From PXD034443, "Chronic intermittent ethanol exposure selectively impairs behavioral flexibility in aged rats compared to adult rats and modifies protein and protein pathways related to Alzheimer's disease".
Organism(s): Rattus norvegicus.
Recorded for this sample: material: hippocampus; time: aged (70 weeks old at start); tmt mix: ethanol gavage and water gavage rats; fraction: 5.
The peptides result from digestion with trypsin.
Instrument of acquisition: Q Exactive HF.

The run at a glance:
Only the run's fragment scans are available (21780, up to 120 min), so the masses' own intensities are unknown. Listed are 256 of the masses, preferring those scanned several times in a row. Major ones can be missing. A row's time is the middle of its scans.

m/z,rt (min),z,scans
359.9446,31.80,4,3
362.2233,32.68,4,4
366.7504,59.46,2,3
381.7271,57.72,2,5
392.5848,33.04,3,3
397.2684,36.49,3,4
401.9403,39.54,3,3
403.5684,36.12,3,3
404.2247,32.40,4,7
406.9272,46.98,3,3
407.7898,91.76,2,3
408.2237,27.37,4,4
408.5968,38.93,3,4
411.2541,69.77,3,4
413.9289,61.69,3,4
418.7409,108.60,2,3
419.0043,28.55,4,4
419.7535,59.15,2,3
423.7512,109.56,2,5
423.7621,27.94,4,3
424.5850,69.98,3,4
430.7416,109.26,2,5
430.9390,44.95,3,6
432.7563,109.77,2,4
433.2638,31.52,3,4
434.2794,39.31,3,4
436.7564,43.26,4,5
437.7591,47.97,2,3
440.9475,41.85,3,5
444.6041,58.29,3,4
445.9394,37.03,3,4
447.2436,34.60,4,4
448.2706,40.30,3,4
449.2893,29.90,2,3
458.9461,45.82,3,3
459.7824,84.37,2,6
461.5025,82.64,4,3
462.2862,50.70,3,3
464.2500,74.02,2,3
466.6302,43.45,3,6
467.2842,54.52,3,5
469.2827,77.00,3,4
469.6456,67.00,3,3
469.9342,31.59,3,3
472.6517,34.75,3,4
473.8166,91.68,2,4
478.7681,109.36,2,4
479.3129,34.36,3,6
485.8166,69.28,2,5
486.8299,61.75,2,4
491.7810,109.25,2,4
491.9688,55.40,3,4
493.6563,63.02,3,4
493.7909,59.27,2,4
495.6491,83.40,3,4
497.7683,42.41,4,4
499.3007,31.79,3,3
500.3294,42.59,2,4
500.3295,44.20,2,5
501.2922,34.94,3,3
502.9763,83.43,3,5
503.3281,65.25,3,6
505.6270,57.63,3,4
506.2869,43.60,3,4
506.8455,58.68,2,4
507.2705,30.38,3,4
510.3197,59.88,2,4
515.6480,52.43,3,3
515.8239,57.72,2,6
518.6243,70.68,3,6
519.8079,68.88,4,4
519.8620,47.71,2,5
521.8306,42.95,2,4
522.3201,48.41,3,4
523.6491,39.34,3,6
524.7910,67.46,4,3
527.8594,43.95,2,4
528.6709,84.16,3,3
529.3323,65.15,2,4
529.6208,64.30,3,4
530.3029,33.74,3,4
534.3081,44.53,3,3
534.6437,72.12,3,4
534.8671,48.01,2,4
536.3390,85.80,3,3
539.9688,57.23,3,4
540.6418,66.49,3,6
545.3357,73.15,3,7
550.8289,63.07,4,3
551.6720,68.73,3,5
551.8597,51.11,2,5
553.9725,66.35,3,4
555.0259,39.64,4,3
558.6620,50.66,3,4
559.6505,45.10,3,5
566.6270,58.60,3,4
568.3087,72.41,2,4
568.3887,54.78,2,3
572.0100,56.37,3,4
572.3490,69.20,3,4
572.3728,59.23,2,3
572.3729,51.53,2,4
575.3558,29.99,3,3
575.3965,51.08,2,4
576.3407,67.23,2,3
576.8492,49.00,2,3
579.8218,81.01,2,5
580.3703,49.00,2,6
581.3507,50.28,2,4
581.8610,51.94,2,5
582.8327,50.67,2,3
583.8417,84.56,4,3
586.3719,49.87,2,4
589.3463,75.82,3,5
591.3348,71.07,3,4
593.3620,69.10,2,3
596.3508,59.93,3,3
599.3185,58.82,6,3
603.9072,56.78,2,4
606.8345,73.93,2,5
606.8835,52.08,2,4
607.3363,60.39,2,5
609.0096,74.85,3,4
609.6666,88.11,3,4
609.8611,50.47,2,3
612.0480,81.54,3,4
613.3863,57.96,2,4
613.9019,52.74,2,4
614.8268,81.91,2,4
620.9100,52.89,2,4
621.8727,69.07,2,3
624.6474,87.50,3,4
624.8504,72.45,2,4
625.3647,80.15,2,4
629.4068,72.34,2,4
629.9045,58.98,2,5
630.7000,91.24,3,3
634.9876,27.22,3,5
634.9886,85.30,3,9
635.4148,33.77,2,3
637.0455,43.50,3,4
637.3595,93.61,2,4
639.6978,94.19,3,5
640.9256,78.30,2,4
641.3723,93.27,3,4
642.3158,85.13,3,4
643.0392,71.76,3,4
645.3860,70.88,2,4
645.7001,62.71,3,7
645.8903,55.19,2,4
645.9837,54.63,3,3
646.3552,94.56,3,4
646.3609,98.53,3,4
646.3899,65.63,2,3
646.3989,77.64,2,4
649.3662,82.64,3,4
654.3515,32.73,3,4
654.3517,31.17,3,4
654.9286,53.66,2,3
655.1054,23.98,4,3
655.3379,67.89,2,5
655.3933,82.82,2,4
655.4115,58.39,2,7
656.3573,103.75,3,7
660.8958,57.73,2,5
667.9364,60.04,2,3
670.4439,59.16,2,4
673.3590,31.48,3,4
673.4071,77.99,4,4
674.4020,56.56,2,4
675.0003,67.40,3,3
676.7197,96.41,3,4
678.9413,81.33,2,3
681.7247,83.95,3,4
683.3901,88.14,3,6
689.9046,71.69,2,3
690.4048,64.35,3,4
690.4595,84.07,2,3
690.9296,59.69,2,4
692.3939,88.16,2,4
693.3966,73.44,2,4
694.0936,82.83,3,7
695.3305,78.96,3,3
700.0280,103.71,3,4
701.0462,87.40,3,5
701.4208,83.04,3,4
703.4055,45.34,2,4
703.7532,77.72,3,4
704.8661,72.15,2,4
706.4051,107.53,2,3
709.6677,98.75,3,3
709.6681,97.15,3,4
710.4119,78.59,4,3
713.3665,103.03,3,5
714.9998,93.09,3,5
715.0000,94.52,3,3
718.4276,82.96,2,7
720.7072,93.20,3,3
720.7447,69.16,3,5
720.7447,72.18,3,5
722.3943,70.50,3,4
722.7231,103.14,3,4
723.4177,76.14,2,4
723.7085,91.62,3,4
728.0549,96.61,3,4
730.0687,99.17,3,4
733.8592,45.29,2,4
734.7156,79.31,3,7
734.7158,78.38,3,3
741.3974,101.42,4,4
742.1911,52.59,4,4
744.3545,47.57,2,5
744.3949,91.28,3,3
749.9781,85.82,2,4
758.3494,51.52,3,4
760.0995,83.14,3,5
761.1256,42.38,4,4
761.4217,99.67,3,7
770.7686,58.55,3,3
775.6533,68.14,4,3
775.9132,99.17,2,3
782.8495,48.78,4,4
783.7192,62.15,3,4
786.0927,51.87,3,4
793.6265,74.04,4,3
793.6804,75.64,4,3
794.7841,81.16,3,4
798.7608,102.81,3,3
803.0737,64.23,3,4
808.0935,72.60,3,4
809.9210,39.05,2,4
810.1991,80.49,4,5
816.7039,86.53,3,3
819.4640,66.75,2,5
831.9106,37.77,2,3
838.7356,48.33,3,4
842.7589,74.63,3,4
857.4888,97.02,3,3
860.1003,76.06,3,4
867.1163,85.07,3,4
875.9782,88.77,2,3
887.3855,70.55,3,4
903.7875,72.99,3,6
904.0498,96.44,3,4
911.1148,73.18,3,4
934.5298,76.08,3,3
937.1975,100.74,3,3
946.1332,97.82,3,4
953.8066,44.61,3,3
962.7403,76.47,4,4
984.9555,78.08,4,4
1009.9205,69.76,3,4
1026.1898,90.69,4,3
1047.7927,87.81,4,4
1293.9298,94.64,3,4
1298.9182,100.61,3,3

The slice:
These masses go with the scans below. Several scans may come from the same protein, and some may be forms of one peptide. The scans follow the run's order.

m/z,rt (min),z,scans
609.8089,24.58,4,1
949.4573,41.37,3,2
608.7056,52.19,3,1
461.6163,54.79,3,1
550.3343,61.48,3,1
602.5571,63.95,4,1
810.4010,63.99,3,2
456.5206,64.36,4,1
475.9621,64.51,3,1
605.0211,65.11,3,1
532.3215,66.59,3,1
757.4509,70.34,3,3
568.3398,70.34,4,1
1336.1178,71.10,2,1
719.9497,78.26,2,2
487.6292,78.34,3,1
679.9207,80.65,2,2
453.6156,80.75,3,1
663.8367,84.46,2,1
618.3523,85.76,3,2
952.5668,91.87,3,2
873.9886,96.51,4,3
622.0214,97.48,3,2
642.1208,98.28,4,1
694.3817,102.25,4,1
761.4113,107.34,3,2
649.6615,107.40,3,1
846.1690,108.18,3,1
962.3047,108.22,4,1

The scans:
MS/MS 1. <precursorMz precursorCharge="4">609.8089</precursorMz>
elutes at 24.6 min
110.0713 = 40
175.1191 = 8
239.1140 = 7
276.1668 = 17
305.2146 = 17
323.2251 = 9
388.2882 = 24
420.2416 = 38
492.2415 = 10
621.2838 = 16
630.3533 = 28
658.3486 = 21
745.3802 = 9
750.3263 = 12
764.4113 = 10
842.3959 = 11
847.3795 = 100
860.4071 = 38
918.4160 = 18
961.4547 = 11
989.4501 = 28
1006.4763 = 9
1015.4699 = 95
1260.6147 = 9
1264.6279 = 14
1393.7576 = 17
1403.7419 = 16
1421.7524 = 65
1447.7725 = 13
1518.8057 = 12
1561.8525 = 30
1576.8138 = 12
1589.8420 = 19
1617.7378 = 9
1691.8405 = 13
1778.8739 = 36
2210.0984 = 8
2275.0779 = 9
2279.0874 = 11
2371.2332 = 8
Annotated peaks: y7 (847.3795), y9 (1015.4699), b7 (1421.7524), imm(H) (110.0713), b5 (860.4071), b1 (420.2416), y13 (1778.8739), a9 (1561.8525), b6 (989.4501), a3 (630.3533), b3 (658.3486), b9 (1589.8420), y8 (918.4160), y2 (276.1668), cleaved tag (305.2146), a7 (1393.7576), b7-H2O (1403.7419), y5 (621.2838), y10 (1447.7725), y12 (1691.8405), y6 (750.3263), y11 (1576.8138), b8 (1518.8057), a6 (961.4547), b5-H2O (842.3959), int SDEK[TMTpro] (764.4113), y4 (492.2415), b4 (745.3802), y1 (175.1191), int TH (239.1140)
Best candidate: [TMTpro]-DTHSDEK[TMTpro]PAPEESETR
Estimated confidence: confident
Not ruled out: none

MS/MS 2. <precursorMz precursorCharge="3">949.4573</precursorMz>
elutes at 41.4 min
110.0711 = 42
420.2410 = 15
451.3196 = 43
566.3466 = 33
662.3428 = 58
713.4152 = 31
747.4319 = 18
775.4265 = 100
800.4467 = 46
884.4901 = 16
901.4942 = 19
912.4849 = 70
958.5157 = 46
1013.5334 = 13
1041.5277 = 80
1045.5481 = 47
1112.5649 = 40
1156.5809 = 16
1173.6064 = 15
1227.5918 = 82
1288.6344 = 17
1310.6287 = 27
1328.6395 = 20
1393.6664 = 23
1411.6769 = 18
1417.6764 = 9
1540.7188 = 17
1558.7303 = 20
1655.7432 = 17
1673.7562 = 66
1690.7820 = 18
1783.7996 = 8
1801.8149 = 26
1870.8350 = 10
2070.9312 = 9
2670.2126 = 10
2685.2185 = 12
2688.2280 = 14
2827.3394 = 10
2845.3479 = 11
Annotated peaks: b4 (775.4265), b8 (1227.5918), b6 (1041.5277), b5 (912.4849), b12 (1673.7562), b3 (662.3428), y7 (1045.5481), y4 (800.4467), y6 (958.5157), y1 (451.3196), imm(H) (110.0711), b7 (1112.5649), y2 (566.3466), y3 (713.4152), b9-H2O (1310.6287), b13 (1801.8149), b11 (1558.7303), b9 (1328.6395), y5 (901.4942), b10-H2O (1411.6769), a4 (747.4319), y9 (1288.6344), b11-H2O (1540.7188), b12-H2O (1655.7432), a5 (884.4901), y8-NH3 (1156.5809), y8 (1173.6064), b1 (420.2410), a6 (1013.5334), b14-H2O (1870.8350), y10 (1417.6764), b13-H2O (1783.7996)
Best candidate: [TMTpro]-DNQIHEADTTEDQSGTSFDK[TMTpro]
Estimated confidence: confident
Not ruled out: none

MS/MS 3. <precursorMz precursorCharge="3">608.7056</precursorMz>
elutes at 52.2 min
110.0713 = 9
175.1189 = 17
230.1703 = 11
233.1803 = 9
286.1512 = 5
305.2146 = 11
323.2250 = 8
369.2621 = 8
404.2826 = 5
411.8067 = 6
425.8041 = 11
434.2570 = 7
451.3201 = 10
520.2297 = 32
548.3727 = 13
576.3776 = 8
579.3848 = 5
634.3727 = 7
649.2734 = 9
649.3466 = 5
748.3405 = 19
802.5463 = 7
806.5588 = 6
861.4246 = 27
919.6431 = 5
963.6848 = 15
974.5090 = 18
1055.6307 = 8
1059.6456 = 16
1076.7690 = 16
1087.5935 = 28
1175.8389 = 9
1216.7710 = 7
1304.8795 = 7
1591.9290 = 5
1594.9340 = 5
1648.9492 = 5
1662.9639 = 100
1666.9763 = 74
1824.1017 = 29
Annotated peaks: y4 (520.2297), parent (1824.1017), y9 (1087.5935), y7 (861.4246), y6 (748.3405), y8 (974.5090), y1 (175.1189), b4 (1076.7690), b3 (963.6848), b2++ (425.8041), cleaved tag (305.2146), y5 (649.2734), b5 (1175.8389), b1++ (369.2621), b6 (1304.8795), y2-NH3 (286.1512)
Best candidate: [TMTpro]-K[TMTpro]LIIVEGC[Carbamidomethyl]QR
Estimated confidence: confident
Not ruled out: none

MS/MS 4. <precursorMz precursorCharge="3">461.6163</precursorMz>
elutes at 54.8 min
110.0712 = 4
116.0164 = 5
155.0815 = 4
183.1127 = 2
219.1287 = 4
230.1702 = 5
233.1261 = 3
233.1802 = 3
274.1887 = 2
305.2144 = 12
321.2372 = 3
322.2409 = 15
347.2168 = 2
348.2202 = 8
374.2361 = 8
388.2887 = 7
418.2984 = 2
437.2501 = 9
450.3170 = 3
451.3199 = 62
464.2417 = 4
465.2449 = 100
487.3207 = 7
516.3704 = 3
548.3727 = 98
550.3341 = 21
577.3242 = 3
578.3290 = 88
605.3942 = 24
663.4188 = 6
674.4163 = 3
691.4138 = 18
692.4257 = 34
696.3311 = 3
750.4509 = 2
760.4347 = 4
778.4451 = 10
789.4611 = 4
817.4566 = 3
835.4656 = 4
Annotated peaks: b1 (465.2449), y2 (548.3727), b2 (578.3290), y1 (451.3199), y4 (692.4257), y3 (605.3942), a2 (550.3341), b3 (691.4138), cleaved tag (305.2144), b4 (778.4451), a1 (437.2501), a3 (663.4188), int GP (155.0815), b4-H2O (760.4347), b5 (835.4656), y4-H2O (674.4163), b5-H2O (817.4566), a4 (750.4509)
Best candidate: [TMTpro]-C[Carbamidomethyl]LLSGPK[TMTpro]
Estimated confidence: confident
Not ruled out: none

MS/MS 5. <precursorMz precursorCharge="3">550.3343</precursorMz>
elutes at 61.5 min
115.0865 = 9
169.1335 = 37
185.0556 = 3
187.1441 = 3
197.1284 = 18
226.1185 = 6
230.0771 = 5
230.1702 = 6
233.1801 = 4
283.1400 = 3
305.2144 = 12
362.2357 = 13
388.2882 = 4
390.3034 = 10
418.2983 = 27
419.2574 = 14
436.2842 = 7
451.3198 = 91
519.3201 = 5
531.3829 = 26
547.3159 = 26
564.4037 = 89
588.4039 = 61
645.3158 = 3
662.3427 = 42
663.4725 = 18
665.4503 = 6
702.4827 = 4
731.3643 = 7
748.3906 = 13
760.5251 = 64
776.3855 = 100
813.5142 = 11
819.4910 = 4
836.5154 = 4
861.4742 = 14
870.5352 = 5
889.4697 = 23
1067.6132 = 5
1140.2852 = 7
Annotated peaks: b5 (776.3855), y1 (451.3198), y2 (564.4037), y4 (760.5251), b4 (662.3427), int PV-CO (169.1335), b3 (547.3159), b6 (889.4697), int PV (197.1284), y3 (663.4725), a6 (861.4742), b2 (419.2574), b1 (362.2357), a5 (748.3906), cleaved tag (305.2144), int DN (230.0771), a3 (519.3201), b4-NH3 (645.3158)
Best candidate: [TMTpro]-GGQDNIPVLK[TMTpro]
Estimated confidence: confident
Not ruled out: none
Likely interfering peptide: [TMTpro]-ILGPQGNTIK[TMTpro]/3 at m/z 550.35, with b2 (531.3829), b3 (588.4039), y3 (665.4503), b5 (813.5142), y5 (836.5154), b6 (870.5352)

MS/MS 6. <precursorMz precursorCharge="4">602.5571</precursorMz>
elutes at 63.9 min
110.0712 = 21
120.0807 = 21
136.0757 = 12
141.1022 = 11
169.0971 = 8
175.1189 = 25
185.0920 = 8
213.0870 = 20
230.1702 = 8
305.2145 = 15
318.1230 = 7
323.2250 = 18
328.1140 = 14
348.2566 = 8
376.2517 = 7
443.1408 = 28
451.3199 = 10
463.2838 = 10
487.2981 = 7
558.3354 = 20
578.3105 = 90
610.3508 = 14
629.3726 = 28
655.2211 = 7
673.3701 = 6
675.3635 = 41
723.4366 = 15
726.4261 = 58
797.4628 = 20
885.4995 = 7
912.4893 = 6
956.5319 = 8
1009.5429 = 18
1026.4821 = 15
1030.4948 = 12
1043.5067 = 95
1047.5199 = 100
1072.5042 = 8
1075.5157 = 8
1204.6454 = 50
Annotated peaks: b3 (578.3105), y7 (726.4261), b4 (675.3635), int PDDD (443.1408), y6 (629.3726), y1 (175.1189), y5 (558.3354), y8 (797.4628), y10 (1009.5429), cleaved tag (305.2145), int PDD (328.1140), b2 (463.2838), a1 (348.2566), b7 (956.5319), int PDDDPD (655.2211), b6 (885.4995), b1 (376.2517), y4 (487.2981), y9 (912.4893)
Best candidate: [TMTpro]-ASDPPLAPDDDPDAPAAQLAR
Estimated confidence: confident
Not ruled out: none

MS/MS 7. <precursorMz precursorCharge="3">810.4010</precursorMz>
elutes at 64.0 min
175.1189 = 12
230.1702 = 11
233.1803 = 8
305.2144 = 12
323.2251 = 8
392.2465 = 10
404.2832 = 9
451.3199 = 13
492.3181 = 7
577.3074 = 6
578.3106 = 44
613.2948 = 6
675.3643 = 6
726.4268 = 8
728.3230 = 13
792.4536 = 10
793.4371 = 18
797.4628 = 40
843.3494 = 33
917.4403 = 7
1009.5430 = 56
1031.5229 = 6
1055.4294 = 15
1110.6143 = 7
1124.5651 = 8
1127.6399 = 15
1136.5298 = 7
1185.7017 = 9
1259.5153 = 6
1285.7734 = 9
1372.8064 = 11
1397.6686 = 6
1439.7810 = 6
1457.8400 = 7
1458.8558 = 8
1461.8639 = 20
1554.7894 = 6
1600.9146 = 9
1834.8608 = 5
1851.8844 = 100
Annotated peaks: y18 (1851.8844), y10 (1009.5430), b3 (578.3106), y8 (797.4628), y14-H2O++ (728.3230), cleaved tag (305.2144), y1 (175.1189), y7 (726.4268), y11 (1124.5651), y18-H2O++ (917.4403), int PPLAPD[Cation:Na] (613.2948), b4 (675.3643), y18-NH3 (1834.8608)
Best candidate: [TMTpro]-ASDPPLAPDDDPDAPAAQLAR and a sodium ion in place of a proton (+21.982 Da), position not fixed by the fragments
Estimated confidence: tentative
Not ruled out: none

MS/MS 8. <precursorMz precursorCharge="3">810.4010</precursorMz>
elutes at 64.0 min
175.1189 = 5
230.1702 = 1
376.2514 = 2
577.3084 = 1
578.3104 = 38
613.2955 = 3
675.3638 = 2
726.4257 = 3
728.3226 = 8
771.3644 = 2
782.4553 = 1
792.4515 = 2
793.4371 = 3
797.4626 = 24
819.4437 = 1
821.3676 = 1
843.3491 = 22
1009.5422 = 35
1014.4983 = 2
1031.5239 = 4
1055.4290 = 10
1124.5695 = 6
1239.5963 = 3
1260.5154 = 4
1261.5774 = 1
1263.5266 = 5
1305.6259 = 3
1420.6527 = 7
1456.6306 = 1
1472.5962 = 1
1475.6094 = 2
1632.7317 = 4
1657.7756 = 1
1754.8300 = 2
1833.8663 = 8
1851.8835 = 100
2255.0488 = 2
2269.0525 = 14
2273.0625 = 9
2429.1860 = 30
Against scan 6, the neutral mass is about 21.98 Da heavier. The peaks in common include scan 6's b1, b3, b4, y1, y7, y8 and y10.
Annotated peaks: y18 (1851.8835), b3 (578.3104), y10 (1009.5422), parent (2429.1860), y8 (797.4626), y18-H2O (1833.8663), y14-H2O++ (728.3226), b11 (1420.6527), y11 (1124.5695), y1 (175.1189), b13 (1632.7317), y12 (1239.5963), y7 (726.4257), int PPLAPD[Cation:Na] (613.2955), b10 (1305.6259), b4 (675.3638), y17 (1754.8300), b1 (376.2514), y16 (1657.7756), y14-NH3 (1456.6306)
Best candidate: [TMTpro]-ASDPPLAPDDDPDAPAAQLAR with a sodium ion in place of a proton (+21.982 Da) (unlocalised)
Estimated confidence: fairly confident
Not ruled out: none

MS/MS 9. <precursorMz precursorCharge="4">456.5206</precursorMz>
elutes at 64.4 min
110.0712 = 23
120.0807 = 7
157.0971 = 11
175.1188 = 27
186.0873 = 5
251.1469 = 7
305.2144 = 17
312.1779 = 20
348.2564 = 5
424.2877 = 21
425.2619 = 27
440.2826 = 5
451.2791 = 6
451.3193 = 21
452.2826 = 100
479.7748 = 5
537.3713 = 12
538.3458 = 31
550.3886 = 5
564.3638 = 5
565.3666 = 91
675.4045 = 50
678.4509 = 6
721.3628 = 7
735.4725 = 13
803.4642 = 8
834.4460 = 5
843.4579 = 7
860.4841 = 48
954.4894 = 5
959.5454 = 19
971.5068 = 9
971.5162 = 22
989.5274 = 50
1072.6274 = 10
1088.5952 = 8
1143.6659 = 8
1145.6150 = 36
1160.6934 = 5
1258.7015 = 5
Annotated peaks: b1 (452.2826), b2 (565.3666), y8 (989.5274), y5 (675.4045), y7 (860.4841), y10 (1145.6150), y4 (538.3458), y1 (175.1188), y3 (425.2619), imm(H) (110.0712), y8-H2O (971.5162), a1 (424.2877), y2 (312.1779), cleaved tag (305.2144), b4 (735.4725), a2 (537.3713), int GV (157.0971), y9 (1088.5952), y6 (803.4642), y7-NH3 (843.4579), imm(F) (120.0807), b3 (678.4509), y11 (1258.7015), int GQ (186.0873)
Best candidate: [TMTpro]-FLLGVEGQHLLHR
Estimated confidence: confident
Not ruled out: none

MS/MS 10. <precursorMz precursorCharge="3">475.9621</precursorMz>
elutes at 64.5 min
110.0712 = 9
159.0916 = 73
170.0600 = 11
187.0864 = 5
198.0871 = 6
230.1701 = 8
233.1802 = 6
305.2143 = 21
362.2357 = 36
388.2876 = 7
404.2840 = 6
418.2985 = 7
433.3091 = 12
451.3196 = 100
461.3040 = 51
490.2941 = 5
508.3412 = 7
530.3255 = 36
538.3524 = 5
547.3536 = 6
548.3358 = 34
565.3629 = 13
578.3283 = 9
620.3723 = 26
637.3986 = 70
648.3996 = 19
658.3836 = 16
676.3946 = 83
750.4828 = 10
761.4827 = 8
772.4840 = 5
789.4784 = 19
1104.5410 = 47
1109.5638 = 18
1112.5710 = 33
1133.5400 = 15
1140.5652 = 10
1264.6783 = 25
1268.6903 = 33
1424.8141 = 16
Annotated peaks: y1 (451.3196), b4 (676.3946), imm(W) (159.0916), y2 (637.3986), b2 (461.3040), b1 (362.2357), b3-H2O (530.3255), b3 (548.3358), y2-NH3 (620.3723), cleaved tag (305.2143), b5 (789.4784), a4 (648.3996), b4-H2O (658.3836), a2 (433.3091), y3 (750.4828), a5 (761.4827)
Best candidate: [TMTpro]-GVSQLWK[TMTpro]
Estimated confidence: confident
Not ruled out: none

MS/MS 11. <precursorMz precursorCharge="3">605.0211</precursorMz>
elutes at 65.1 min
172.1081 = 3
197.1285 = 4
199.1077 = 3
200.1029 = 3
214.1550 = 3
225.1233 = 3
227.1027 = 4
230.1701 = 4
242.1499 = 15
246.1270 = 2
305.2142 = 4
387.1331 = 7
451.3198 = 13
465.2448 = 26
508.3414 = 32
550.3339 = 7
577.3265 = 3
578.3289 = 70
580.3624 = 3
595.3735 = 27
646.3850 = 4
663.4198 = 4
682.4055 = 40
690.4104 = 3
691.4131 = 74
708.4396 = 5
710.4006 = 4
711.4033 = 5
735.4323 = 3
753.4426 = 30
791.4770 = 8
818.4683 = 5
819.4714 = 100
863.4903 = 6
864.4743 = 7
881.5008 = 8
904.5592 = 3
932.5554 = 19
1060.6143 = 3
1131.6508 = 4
Annotated peaks: b4 (819.4714), b3 (691.4131), b2 (578.3289), y4 (682.4055), y2 (508.3414), y5 (753.4426), y3 (595.3735), b1 (465.2448), b5 (932.5554), int LQ (242.1499), y1 (451.3198), a4 (791.4770), y6 (881.5008), y6-NH3 (864.4743), a2 (550.3339), y6-H2O (863.4903), b7 (1131.6508), a3 (663.4198), cleaved tag (305.2142), int QA (200.1029), y5-H2O (735.4323), int LQ-CO (214.1550), a5 (904.5592), int QA-CO (172.1081), b6 (1060.6143)
Best candidate: [TMTpro]-C[Carbamidomethyl]LLQIQASSGK[TMTpro]
Estimated confidence: confident
Not ruled out: none

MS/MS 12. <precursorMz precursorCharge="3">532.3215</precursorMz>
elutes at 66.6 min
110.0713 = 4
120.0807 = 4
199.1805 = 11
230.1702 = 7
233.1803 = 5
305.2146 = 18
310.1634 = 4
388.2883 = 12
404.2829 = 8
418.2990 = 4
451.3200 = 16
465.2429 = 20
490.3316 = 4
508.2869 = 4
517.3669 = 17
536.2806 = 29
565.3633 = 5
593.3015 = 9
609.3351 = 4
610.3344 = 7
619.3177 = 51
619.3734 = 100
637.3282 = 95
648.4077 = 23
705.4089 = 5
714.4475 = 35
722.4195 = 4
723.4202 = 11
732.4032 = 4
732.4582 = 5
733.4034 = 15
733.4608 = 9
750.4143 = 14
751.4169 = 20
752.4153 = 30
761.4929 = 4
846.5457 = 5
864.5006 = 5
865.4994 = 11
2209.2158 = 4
Annotated peaks: y3 (619.3734), b3 (637.3282), b3-H2O (619.3177), y4-H2O (714.4475), b2 (536.2806), b1 (465.2429), cleaved tag (305.2146), y1 (451.3200), b4 (750.4143), y4 (732.4582), a3 (609.3351), b4-H2O (732.4032), a2 (508.2869), a4 (722.4195), y2-H2O (490.3316)
Best candidate: [TMTpro]-C[Carbamidomethyl]ATILLQ[Ammonia-loss]GK[TMTpro]
Estimated confidence: leaning
Not ruled out: none

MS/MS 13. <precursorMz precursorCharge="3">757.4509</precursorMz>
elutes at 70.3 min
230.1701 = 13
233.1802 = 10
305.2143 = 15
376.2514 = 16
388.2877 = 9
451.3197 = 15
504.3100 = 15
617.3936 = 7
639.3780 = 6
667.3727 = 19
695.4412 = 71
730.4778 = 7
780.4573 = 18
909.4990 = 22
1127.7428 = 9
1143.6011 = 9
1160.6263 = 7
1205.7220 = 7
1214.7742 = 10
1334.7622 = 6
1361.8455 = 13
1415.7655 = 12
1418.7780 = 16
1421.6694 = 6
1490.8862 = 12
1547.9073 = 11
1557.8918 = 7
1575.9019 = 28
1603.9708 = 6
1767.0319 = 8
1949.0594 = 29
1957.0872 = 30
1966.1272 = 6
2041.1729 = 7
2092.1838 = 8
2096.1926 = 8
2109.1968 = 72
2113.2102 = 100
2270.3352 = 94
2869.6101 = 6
Annotated peaks: parent (2270.3352), y3 (695.4412), b8 (1575.9019), b5 (909.4990), b3 (667.3727), b4 (780.4573), b1 (376.2514), y1 (451.3197), cleaved tag (305.2143), b2 (504.3100), y6 (1361.8455), y7 (1490.8862), a8 (1547.9073), y5 (1214.7742), b7 (1143.6011), y4 (1127.7428), y9 (1767.0319), b8-H2O (1557.8918), int SK[TMTpro]P (617.3936), y8 (1603.9708), a3 (639.3780)
Best candidate: [TMTpro]-AQYIEFSK[TMTpro]PFK[TMTpro]
Estimated confidence: confident
Not ruled out: none

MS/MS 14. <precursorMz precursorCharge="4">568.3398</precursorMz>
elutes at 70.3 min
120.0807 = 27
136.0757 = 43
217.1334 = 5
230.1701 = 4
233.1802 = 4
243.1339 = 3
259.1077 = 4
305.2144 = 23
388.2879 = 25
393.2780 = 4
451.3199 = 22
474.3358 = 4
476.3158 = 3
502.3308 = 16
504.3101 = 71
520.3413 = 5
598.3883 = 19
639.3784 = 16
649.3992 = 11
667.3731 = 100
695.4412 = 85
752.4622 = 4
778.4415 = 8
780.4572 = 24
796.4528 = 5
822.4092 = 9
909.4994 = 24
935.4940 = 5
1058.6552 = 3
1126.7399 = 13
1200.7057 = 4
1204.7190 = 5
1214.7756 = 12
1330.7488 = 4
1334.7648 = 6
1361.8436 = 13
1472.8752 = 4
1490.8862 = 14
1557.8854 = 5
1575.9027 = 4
The same neutral mass as scan 13, in a different charge state and at about the same time. Shared peaks include scan 13's b4, b5, b8, y1, y3, y5, y6 and y7.
Annotated peaks: b3 (667.3731), y3 (695.4412), b2 (504.3101), imm(Y) (136.0757), imm(F) (120.0807), b4 (780.4572), b5 (909.4994), cleaved tag (305.2144), y1 (451.3199), y2 (598.3883), int SK[TMTpro]-H2O (502.3308), a3 (639.3784), y7 (1490.8862), y6 (1361.8436), y5 (1214.7756), int EFSK[TMTpro] (796.4528), b8-H2O (1557.8854), int SK[TMTpro] (520.3413), a4 (752.4622), y7-H2O (1472.8752), b8 (1575.9027), a2 (476.3158), int IE (243.1339)
Best candidate: [TMTpro]-AQYIEFSK[TMTpro]PFK[TMTpro]
Estimated confidence: confident
Not ruled out: none

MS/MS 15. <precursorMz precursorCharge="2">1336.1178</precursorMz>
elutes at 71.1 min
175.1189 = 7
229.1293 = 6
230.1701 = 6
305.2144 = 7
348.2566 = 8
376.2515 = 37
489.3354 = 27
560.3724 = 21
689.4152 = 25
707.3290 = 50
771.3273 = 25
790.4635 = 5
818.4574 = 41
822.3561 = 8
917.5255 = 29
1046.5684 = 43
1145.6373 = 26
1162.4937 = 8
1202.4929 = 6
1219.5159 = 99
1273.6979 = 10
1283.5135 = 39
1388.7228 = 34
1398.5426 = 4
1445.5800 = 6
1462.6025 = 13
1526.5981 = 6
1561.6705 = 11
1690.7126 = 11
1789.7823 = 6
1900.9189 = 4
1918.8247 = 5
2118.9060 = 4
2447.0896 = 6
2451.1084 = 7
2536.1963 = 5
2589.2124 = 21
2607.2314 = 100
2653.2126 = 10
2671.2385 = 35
Annotated peaks: y11-CH4SO (1219.5159), y6-CH4SO (707.3290), b7 (1046.5684), b5 (818.4574), y11 (1283.5135), b1 (376.2515), parent (2671.2385), b10 (1388.7228), b6 (917.5255), b2 (489.3354), b8 (1145.6373), b4 (689.4152), y6 (771.3273), b3 (560.3724), y13-CH4SO (1462.6025), y14-CH4SO (1561.6705), y15-CH4SO (1690.7126), b9 (1273.6979), a1 (348.2566), y10-CH4SO (1162.4937), y7-CH4SO (822.3561), y1 (175.1189), cleaved tag (305.2144), y16-CH4SO (1789.7823), y13 (1526.5981), y17-CH4SO (1918.8247), a5 (790.4635), y19-CH4SO (2118.9060), y12 (1398.5426), b15 (1900.9189)
Best candidate: [TMTpro]-ALAEEVEVQDGPNEDGNMFM[Oxidation]R
Estimated confidence: tentative
Not ruled out: [TMTpro]-ALAEEVEVQDGPNEDGNM[Oxidation]FMR - tentative
The fragments leave the site open.

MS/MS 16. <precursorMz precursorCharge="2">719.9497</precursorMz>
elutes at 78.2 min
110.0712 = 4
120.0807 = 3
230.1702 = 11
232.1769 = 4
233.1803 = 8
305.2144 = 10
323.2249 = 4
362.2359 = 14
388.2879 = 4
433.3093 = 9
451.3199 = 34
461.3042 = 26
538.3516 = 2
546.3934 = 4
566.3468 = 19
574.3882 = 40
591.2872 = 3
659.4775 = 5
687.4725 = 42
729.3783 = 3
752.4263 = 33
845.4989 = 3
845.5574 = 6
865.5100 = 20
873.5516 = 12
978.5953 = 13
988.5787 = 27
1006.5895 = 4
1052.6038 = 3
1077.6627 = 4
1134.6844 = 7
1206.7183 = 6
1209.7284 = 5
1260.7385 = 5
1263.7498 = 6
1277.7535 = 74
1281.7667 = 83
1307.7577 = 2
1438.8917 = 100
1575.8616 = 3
Annotated peaks: parent (1438.8917), b4 (687.4725), b3 (574.3882), y1 (451.3199), y3 (752.4263), b6 (988.5787), b2 (461.3042), y4 (865.5100), y2 (566.3468), b1 (362.2359), y5 (978.5953), b5 (873.5516), cleaved tag (305.2144), a2 (433.3093), a5 (845.5574), a4 (659.4775), a3 (546.3934), y6 (1077.6627)
Best candidate: [TMTpro]-GVLLWDK[TMTpro]
Estimated confidence: confident
Not ruled out: none

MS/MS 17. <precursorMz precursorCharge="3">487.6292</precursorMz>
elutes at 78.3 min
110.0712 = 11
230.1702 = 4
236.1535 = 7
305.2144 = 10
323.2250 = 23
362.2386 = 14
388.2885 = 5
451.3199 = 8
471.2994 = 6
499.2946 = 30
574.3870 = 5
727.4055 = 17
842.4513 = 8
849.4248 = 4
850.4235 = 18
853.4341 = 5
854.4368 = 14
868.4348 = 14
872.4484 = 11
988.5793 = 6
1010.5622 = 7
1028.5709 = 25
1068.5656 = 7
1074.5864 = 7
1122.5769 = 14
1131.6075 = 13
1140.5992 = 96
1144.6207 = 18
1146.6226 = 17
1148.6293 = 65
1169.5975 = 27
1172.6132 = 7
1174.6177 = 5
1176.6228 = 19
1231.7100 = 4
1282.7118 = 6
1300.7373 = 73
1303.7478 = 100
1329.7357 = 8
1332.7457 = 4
Annotated peaks: none
Best candidate: no reliable match

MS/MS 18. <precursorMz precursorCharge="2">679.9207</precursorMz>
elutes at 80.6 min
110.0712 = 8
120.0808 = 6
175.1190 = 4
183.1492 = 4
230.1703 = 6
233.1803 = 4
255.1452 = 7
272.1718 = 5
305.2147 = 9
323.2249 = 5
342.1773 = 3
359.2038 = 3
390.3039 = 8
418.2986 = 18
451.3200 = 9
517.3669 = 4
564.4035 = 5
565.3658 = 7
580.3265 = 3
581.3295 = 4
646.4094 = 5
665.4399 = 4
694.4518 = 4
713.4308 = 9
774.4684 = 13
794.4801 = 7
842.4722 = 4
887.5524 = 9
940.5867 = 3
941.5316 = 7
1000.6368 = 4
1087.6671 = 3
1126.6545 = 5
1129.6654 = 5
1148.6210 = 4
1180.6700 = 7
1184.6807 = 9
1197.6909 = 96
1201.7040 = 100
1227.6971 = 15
Annotated peaks: b1 (418.2986), b4 (774.4684), cleaved tag (305.2147), b5 (887.5524), y6 (713.4308), a1 (390.3039), y2-NH3 (255.1452), b3 (646.4094), y2 (272.1718), b6 (1000.6368), y7 (842.4722), b2 (517.3669), y1 (175.1190), b7 (1087.6671), y3-NH3 (342.1773), y3 (359.2038)
Best candidate: [TMTpro]-LVEQLLSPR
Estimated confidence: confident
Not ruled out: none

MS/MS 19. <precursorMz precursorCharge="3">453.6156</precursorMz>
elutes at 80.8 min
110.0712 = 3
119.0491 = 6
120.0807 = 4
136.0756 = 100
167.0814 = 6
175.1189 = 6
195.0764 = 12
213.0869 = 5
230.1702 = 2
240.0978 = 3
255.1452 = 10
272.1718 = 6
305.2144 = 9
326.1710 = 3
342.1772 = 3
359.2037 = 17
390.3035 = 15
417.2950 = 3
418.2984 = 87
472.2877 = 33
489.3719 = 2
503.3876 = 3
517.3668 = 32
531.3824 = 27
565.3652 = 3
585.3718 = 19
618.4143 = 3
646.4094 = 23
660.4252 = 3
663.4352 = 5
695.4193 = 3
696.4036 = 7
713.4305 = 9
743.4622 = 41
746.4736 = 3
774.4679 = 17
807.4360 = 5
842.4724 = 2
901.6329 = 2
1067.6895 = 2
The same neutral mass as scan 18, in a different charge state and at about the same time. The peaks in common include that scan's b2, b3, b4, y1, y2, y3, y6 and y7.
Annotated peaks: b1 (418.2984), y4 (472.2877), b2 (517.3668), b3 (646.4094), y5 (585.3718), b4 (774.4679), y3 (359.2037), a1 (390.3035), y2-NH3 (255.1452), cleaved tag (305.2144), y6 (713.4305), y6-NH3 (696.4036), y1 (175.1189), y2 (272.1718), y6-H2O (695.4193), a4 (746.4736), y3-NH3 (342.1772), a3 (618.4143), a2 (489.3719), y7 (842.4724)
Best candidate: [TMTpro]-LVEQLLSPR
Estimated confidence: confident
Not ruled out: none

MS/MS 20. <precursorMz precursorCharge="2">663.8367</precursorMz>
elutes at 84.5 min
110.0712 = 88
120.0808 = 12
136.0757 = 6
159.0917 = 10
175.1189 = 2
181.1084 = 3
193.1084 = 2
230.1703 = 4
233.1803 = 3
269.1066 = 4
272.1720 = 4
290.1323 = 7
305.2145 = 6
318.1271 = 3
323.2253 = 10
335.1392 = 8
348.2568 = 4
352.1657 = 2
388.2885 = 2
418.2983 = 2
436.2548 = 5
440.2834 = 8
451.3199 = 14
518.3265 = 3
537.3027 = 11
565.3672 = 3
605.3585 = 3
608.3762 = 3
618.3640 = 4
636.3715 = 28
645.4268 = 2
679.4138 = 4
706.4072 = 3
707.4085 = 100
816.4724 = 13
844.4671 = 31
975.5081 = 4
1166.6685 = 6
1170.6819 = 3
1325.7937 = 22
Annotated peaks: b4 (707.4085), imm(H) (110.0712), b5 (844.4671), b3 (636.3715), a5 (816.4724), imm(F) (120.0808), b2 (537.3027), imm(W) (159.0917), int MW-CO (290.1323), cleaved tag (305.2145), b1 (436.2548), a4 (679.4138), b6 (975.5081), int HM (269.1066), b3-H2O (618.3640), a3 (608.3762), int MW (318.1271), y2 (352.1657)
Best candidate: [TMTpro]-MTVAHMWF
Estimated confidence: confident
Not ruled out: none

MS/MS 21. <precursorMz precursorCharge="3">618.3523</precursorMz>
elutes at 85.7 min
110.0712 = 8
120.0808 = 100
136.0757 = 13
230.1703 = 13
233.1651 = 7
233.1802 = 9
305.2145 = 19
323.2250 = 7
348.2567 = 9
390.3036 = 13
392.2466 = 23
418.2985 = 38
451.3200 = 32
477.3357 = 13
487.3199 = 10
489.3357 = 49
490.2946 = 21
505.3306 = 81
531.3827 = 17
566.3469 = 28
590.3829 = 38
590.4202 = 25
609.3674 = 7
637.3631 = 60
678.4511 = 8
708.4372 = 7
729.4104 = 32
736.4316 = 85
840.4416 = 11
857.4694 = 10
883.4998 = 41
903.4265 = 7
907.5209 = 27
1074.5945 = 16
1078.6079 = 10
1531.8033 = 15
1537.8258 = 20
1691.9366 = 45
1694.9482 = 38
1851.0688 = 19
Annotated peaks: imm(F) (120.0808), b4 (736.4316), b3 (637.3631), b5 (883.4998), y3 (729.4104), y1 (451.3200), y2 (566.3469), b2 (490.2946), cleaved tag (305.2145), imm(Y) (136.0757), y4-NH3 (840.4416), y4 (857.4694), a4 (708.4372), a3 (609.3674)
Best candidate: [TMTpro]-NAFVFLQYDK[TMTpro]
Estimated confidence: confident
Not ruled out: none

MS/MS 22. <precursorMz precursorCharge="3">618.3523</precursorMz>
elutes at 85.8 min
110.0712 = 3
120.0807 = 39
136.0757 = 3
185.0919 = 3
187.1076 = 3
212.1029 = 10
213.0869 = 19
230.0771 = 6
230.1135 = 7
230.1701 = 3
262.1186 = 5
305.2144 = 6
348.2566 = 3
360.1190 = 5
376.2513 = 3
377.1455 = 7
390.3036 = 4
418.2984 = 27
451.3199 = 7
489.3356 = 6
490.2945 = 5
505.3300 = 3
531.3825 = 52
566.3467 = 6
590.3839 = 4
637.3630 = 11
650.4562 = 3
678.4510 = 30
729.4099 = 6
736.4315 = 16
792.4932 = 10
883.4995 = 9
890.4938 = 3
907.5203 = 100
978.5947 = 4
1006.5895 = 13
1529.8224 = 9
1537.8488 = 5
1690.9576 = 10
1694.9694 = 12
Same precursor as scan 21 and at about the same time. Recurring here: scan 21's b2, b3, b4, b5, y1, y2 and y3.
Annotated peaks: imm(F) (120.0807), b4 (736.4315), b3 (637.3630), b5 (883.4995), y1 (451.3199), y3 (729.4099), cleaved tag (305.2144), y2 (566.3467), b2 (490.2945), imm(Y) (136.0757)
Best candidate: [TMTpro]-NAFVFLQYDK[TMTpro]
Estimated confidence: confident
Not ruled out: none

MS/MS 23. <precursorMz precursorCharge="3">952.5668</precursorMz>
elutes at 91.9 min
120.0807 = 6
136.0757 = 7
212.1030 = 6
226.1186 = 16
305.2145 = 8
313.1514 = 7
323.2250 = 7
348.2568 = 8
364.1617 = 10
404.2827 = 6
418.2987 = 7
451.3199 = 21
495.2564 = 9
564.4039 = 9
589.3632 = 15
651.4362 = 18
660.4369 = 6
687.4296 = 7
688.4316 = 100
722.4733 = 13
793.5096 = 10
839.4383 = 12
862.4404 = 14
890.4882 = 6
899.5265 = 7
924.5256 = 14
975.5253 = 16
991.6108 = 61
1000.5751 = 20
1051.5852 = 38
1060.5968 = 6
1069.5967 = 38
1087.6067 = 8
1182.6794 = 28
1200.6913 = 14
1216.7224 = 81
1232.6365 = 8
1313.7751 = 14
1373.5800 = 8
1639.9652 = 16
Annotated peaks: b4 (688.4316), y9 (1216.7224), y7 (991.6108), b8-H2O (1069.5967), b9-H2O (1182.6794), y1 (451.3199), b7 (1000.5751), y3 (651.4362), int PQ (226.1186), b13 (1639.9652), b3 (589.3632), b10 (1313.7751), b9 (1200.6913), y4 (722.4733), y5 (793.5096), int PQPTA (495.2564), y2 (564.4039), b8 (1087.6067), cleaved tag (305.2145), b6 (899.5265), int PNT (313.1514), int PN (212.1030), b1 (404.2827), a4 (660.4369)
Best candidate: [TMTpro]-VANVPNTSLLVNIPQPTAASLK[TMTpro]
Estimated confidence: confident
Not ruled out: none

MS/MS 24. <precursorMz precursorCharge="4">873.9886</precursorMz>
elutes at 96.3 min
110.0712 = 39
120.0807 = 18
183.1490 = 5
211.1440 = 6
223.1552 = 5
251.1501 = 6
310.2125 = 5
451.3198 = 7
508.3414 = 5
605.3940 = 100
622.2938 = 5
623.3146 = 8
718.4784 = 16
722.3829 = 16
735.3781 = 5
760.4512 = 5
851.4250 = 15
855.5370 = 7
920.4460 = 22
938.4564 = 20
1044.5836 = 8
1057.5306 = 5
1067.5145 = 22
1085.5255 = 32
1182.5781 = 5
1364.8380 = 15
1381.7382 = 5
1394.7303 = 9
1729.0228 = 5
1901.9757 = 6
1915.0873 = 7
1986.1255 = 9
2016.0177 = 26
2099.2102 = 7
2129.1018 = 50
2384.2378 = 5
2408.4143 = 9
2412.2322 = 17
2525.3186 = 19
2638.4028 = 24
Annotated peaks: y3 (605.3940), b17 (2129.1018), imm(H) (110.0712), b7 (1085.5255), b16 (2016.0177), b21 (2638.4028), b6-H2O (920.4460), b7-H2O (1067.5145), b6 (938.4564), b20 (2525.3186), imm(F) (120.0807), b19 (2412.2322), y4 (718.4784), b4 (722.3829), y9 (1364.8380), b5 (851.4250), y15 (1986.1255), b10 (1394.7303), y19 (2408.4143), b3 (623.3146), y5 (855.5370), y14 (1915.0873), y1 (451.3198), y16 (2099.2102), int PL (211.1440), int LH (251.1501), b15 (1901.9757), int PWLLHL (760.4512), y2 (508.3414), b8 (1182.5781), a19 (2384.2378), y12 (1729.0228), int PL-CO (183.1490), a7 (1057.5306), int LH-CO (223.1552), int PLV (310.2125)
Best candidate: [TMTpro]-GC[Carbamidomethyl]TVESFPLVIAGEHNIPWLLHLPGK[TMTpro]
Estimated confidence: confident
Not ruled out: none

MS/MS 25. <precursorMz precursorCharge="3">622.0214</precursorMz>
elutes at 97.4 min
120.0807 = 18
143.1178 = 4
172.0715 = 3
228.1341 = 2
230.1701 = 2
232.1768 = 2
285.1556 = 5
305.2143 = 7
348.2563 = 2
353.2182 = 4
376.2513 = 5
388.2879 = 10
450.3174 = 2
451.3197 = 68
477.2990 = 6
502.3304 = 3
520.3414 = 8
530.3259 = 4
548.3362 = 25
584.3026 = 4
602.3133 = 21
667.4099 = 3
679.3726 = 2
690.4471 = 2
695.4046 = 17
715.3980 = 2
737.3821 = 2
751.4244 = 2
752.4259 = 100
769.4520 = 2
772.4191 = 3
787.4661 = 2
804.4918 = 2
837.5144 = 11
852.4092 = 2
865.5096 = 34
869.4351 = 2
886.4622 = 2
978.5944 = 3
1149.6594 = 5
Annotated peaks: b5 (752.4259), y1 (451.3197), b6 (865.5096), b3 (548.3362), y2 (602.3133), imm(F) (120.0807), b4 (695.4046), a6 (837.5144), a3 (520.3414), cleaved tag (305.2143), b2 (477.2990), int LNG (285.1556), b1 (376.2513), b9 (1149.6594), y2-H2O (584.3026), b3-H2O (530.3259), b7 (978.5944), a4 (667.4099), int NG (172.0715), y4 (772.4191), int LN (228.1341), y5-NH3 (869.4351), y5 (886.4622), y3 (715.3980), a1 (348.2563)
Best candidate: [TMTpro]-ATAFGILNGLC[Trioxidation]K[TMTpro]
Estimated confidence: fairly confident
Not ruled out: none

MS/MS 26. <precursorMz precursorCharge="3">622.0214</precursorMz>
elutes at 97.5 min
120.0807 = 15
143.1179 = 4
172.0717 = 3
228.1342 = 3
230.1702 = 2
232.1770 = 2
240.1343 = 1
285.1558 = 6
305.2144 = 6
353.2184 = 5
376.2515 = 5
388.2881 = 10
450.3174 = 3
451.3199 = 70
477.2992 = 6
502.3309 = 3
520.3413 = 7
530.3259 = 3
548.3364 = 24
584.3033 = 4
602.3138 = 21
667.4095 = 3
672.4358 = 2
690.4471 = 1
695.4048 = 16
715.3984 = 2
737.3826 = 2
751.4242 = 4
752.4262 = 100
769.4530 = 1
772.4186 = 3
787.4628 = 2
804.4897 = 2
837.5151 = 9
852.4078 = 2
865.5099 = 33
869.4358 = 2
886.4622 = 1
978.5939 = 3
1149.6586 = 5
The same precursor as scan 25 and at about the same time. Shared peaks include scan 25's b6, b7, b9, y1, y2, y3, y4 and y5.
Annotated peaks: b5 (752.4262), y1 (451.3199), b6 (865.5099), b3 (548.3364), y2 (602.3138), b4 (695.4048), imm(F) (120.0807), a6 (837.5151), a3 (520.3413), cleaved tag (305.2144), b2 (477.2992), int LNG (285.1558), b9 (1149.6586), b1 (376.2515), y2-H2O (584.3033), b7 (978.5939), b3-H2O (530.3259), int NG (172.0717), y4 (772.4186), a4 (667.4095), int LN (228.1342), y5-NH3 (869.4358), y3 (715.3984), y5 (886.4622)
Best candidate: [TMTpro]-ATAFGILNGLC[Trioxidation]K[TMTpro]
Estimated confidence: fairly confident
Not ruled out: none

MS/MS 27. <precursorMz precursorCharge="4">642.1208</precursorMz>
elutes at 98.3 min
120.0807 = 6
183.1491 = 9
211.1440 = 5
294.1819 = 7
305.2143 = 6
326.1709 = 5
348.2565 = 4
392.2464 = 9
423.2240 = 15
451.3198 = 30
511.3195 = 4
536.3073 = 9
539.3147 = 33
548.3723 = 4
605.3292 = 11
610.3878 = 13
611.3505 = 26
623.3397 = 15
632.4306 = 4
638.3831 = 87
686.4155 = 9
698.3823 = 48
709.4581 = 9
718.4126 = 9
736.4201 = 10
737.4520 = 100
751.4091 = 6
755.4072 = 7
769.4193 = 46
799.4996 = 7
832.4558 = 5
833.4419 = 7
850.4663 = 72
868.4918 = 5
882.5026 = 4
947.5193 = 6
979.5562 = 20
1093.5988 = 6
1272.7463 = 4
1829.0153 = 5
Annotated peaks: b4 (737.4520), b3 (638.3831), y3 (698.3823), y4 (769.4193), b2 (539.3147), y1 (451.3198), y2 (611.3505), y6 (979.5562), int PPVE (423.2240), int PPVELS (623.3397), a3 (610.3878), int PL-CO (183.1491), int PPVEL (536.3073), b1 (392.2464), a4 (709.4581), int VPP (294.1819), y7 (1093.5988), imm(F) (120.0807), y4-H2O (751.4091), cleaved tag (305.2143), y14 (1829.0153), int PVE (326.1709), int PL (211.1440), a2 (511.3195), y5 (882.5026), b9 (1272.7463)
Best candidate: [TMTpro]-SFVVPPVELSINPLASC[Carbamidomethyl]K[TMTpro]
Estimated confidence: confident
Not ruled out: none

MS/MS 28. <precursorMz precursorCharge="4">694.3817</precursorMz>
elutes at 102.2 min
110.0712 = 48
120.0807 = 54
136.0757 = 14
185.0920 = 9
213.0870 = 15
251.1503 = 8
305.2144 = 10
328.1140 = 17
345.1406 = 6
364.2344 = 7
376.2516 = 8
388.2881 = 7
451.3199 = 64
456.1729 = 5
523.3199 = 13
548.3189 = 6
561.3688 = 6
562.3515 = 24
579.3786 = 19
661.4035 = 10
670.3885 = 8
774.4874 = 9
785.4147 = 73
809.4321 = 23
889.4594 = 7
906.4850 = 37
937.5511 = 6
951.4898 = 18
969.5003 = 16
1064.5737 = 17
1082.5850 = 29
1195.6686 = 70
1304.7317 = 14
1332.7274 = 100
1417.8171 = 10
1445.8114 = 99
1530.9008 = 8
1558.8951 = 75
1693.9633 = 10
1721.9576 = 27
Annotated peaks: b9 (1332.7274), b10 (1445.8114), b11 (1558.8951), b4 (785.4147), b8 (1195.6686), y1 (451.3199), imm(F) (120.0807), imm(H) (110.0712), y5 (906.4850), b7 (1082.5850), b12 (1721.9576), y2-NH3 (562.3515), y4 (809.4321), y2 (579.3786), b6-H2O (951.4898), b7-H2O (1064.5737), int PDD (328.1140), b6 (969.5003), int DP (213.0870), imm(Y) (136.0757), a9 (1304.7317), b2 (523.3199), a12 (1693.9633), int PSLLHL (661.4035), a10 (1417.8171), cleaved tag (305.2144), int PS (185.0920), b3 (670.3885), int LH (251.1503), b1 (376.2516), a11 (1530.9008), y5-NH3 (889.4594), int LLH (364.2344), int PSLLH (548.3189), y2-H2O (561.3688), int PDDQ (456.1729)
Best candidate: [TMTpro]-AFFDPSLLHLLYFPDDQK[TMTpro]
Estimated confidence: confident
Not ruled out: none

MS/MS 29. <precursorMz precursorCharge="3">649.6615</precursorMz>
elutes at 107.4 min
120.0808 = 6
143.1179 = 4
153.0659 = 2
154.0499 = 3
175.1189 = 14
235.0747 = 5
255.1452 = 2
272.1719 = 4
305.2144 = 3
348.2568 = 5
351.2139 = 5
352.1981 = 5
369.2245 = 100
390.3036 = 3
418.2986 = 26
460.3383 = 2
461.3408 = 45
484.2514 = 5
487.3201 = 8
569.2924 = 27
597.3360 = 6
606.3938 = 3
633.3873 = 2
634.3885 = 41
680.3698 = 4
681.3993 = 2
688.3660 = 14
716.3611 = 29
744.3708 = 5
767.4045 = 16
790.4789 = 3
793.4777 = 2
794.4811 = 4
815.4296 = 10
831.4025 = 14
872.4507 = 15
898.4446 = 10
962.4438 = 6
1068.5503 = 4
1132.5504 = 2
Annotated peaks: y3 (369.2245), b3 (716.3611), b2 (569.2924), b1 (418.2986), y7-CH4SO (767.4045), b5 (872.4507), y1 (175.1189), a3 (688.3660), y7 (831.4025), b4 (815.4296), y8-CH4SO (898.4446), y5 (597.3360), imm(F) (120.0808), y8 (962.4438), y4 (484.2514), y3-NH3 (352.1981), y3-H2O (351.2139), int SM[Oxidation] (235.0747), y6 (744.3708), y10-CH4SO (1068.5503), y6-CH4SO (680.3698), y2 (272.1719), a1 (390.3036), cleaved tag (305.2144), y10 (1132.5504), y2-NH3 (255.1452)
Best candidate: [TMTpro]-LC[Trioxidation]FVGLMSM[Oxidation]IDPPR
Estimated confidence: fairly confident
Not ruled out: none

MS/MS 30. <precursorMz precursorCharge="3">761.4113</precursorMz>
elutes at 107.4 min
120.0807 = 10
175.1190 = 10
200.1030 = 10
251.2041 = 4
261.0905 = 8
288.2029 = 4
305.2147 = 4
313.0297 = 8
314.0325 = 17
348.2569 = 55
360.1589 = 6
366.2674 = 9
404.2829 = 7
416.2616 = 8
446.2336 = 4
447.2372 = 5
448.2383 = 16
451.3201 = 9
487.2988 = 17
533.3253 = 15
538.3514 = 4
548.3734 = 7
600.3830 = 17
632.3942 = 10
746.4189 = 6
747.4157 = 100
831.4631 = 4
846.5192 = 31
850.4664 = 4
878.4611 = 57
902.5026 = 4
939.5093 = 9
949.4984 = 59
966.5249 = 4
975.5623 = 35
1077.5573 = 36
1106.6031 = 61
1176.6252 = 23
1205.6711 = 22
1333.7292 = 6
Annotated peaks: b4 (747.4157), y9 (1106.6031), b6 (949.4984), b5 (878.4611), b7 (1077.5573), y8 (975.5623), y7 (846.5192), b8 (1176.6252), y10 (1205.6711), y4 (487.2988), y5 (600.3830), b2 (533.3253), b3 (632.3942), int AQ (200.1030), y1 (175.1190), imm(F) (120.0807), y3 (416.2616), int ME (261.0905), b1 (404.2829), y11 (1333.7292), int VME (360.1589), y2 (288.2029), a5 (850.4664), cleaved tag (305.2147)
Best candidate: [TMTpro]-VEVDMAQVMEVFLAQLR
Estimated confidence: confident
Not ruled out: none

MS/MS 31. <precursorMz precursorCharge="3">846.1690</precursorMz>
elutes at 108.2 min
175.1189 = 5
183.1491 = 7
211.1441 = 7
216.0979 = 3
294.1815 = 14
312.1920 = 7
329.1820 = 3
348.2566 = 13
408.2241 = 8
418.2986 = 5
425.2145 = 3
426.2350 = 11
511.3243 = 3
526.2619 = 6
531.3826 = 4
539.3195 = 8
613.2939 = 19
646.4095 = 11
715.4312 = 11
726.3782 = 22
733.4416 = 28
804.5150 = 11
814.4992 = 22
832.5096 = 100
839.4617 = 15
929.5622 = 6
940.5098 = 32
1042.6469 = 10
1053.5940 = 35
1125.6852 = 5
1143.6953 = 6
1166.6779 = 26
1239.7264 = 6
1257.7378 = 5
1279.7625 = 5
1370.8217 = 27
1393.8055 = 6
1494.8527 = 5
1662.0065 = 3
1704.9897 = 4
Annotated peaks: b5 (832.5096), y9 (1053.5940), y8 (940.5098), b4 (733.4416), b10 (1370.8217), y10 (1166.6779), b5-H2O (814.4992), y6 (726.3782), y5 (613.2939), y7 (839.4617), int PLT-H2O (294.1815), b4-H2O (715.4312), a5 (804.5150), b3 (646.4095), int PLTN (426.2350), b7 (1042.6469), int PLTNL (539.3195), int PL-CO (183.1491), int PL (211.1441), int PLT (312.1920), y4 (526.2619), b6 (929.5622), y12 (1393.8055), b8 (1143.6953), b9-H2O (1239.7264), b1 (418.2986), y11 (1279.7625), y13 (1494.8527), b8-H2O (1125.6852), y1 (175.1189), b9 (1257.7378), b2 (531.3826), y15 (1704.9897), int TN (216.0979), y3 (425.2145), int LTN (329.1820)
Best candidate: [TMTpro]-LIDSVPLTNLLLTLLSTSYR
Estimated confidence: confident
Not ruled out: none

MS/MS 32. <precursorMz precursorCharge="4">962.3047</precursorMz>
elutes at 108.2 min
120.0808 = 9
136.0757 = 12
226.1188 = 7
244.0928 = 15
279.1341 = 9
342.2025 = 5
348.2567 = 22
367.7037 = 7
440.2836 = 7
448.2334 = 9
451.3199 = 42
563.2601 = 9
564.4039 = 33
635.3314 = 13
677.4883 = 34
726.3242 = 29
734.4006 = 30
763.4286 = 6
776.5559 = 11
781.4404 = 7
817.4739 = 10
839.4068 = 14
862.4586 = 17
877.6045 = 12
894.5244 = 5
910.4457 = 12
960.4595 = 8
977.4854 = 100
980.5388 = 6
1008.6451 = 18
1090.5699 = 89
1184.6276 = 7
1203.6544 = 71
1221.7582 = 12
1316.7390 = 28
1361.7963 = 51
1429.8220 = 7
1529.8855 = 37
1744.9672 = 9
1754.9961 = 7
Annotated peaks: b6 (977.4854), b7 (1090.5699), b8 (1203.6544), y1 (451.3199), y3 (677.4883), y2 (564.4039), b4 (734.4006), b9 (1316.7390), b5 (862.4586), int EN (244.0928), b3 (635.3314), y13++ (817.4739), b13 (1744.9672), b6-NH3 (960.4595), b10 (1429.8220), int DLL (342.2025)
Best candidate: [TMTpro]-SENVQDLLLLDVTPLSLGIETAGGVMTPLIK[TMTpro] selected as M+1
Estimated confidence: fairly confident
Not ruled out: none

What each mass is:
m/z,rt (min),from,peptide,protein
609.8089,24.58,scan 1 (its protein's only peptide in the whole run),[TMTpro]-DTHSDEK[TMTpro]PAPEESETR,Susd5 (rests on one peptide)
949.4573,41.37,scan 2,[TMTpro]-DNQIHEADTTEDQSGTSFDK[TMTpro],Atp1a3
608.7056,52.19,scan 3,[TMTpro]-K[TMTpro]LIIVEGC[Carbamidomethyl]QR,Atp1a3 (or a close relative)
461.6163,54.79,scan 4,[TMTpro]-C[Carbamidomethyl]LLSGPK[TMTpro],Pigs
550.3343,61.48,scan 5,[TMTpro]-GGQDNIPVLK[TMTpro],Atp1a3
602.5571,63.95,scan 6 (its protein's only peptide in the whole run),[TMTpro]-ASDPPLAPDDDPDAPAAQLAR,Pcsk1n (rests on one peptide)
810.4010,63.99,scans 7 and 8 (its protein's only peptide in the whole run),[TMTpro]-ASDPPLAPDDDPDAPAAQLAR with a sodium ion in place of a proton (+21.982 Da); the site is not settled,Pcsk1n (rests on one peptide)
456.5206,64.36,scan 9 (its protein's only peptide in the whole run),[TMTpro]-FLLGVEGQHLLHR,Parp10 (rests on one peptide)
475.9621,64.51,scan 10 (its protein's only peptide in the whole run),[TMTpro]-GVSQLWK[TMTpro],Pom121 (rests on one peptide)
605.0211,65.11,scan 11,[TMTpro]-C[Carbamidomethyl]LLQIQASSGK[TMTpro],Slc25a20
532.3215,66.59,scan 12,[TMTpro]-C[Carbamidomethyl]ATILLQ[Ammonia-loss]GK[TMTpro] (uncertain),"Atp1a3, if the peptide is right"
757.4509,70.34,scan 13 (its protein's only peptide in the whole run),[TMTpro]-AQYIEFSK[TMTpro]PFK[TMTpro],Grin1 (rests on one peptide)
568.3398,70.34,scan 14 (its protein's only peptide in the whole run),[TMTpro]-AQYIEFSK[TMTpro]PFK[TMTpro],Grin1 (rests on one peptide)
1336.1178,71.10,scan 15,[TMTpro]-ALAEEVEVQDGPNEDGNMFM[Oxidation]R (site uncertain),Cyc1
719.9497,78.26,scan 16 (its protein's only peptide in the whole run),[TMTpro]-GVLLWDK[TMTpro],Nt5dc3 (rests on one peptide)
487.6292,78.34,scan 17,unassigned,-
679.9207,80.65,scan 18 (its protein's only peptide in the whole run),[TMTpro]-LVEQLLSPR,Septin5 (rests on one peptide)
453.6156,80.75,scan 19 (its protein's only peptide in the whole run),[TMTpro]-LVEQLLSPR,Septin5 (rests on one peptide)
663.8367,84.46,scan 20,[TMTpro]-MTVAHMWF,Atp1a3 (or a close relative)
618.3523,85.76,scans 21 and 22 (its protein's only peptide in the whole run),[TMTpro]-NAFVFLQYDK[TMTpro],Adgrb3 (rests on one peptide)
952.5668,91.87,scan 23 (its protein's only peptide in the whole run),[TMTpro]-VANVPNTSLLVNIPQPTAASLK[TMTpro],Gatad2a (rests on one peptide)
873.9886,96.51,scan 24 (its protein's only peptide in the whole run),[TMTpro]-GC[Carbamidomethyl]TVESFPLVIAGEHNIPWLLHLPGK[TMTpro],Ggact (rests on one peptide)
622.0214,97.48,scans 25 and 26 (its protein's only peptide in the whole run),[TMTpro]-ATAFGILNGLC[Trioxidation]K[TMTpro],Sv2b (rests on one peptide)
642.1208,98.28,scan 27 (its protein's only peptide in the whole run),[TMTpro]-SFVVPPVELSINPLASC[Carbamidomethyl]K[TMTpro],Astn2 (rests on one peptide)
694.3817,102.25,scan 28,[TMTpro]-AFFDPSLLHLLYFPDDQK[TMTpro],Pigs
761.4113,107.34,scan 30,[TMTpro]-VEVDMAQVMEVFLAQLR,Pigs
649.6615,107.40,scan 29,[TMTpro]-LC[Trioxidation]FVGLMSM[Oxidation]IDPPR,Atp1a3 (or a close relative)
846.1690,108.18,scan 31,[TMTpro]-LIDSVPLTNLLLTLLSTSYR,Ubr4
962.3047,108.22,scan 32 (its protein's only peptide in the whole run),[TMTpro]-SENVQDLLLLDVTPLSLGIETAGGVMTPLIK[TMTpro] selected as M+1,Hspa2 (rests on one peptide)

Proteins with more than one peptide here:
- Scans 2, 3, 5, 20 and 29: 5 peptides of Sodium/potassium-transporting ATPase subunit alpha-3 (Atp1a3, P06687). These scans cover residues 376-403, 425-434, 573-586 and 688-697 of its 1013 residues. 3 of the peptides could also come from a close relative. Scan 12 may belong here too.
- Scans 4, 28 and 30: 3 peptides of GPI-anchor transamidase component PIGS (Pigs, Q5XI31). These scans cover residues 378-394, 408-414 and 501-518 of its 555 residues.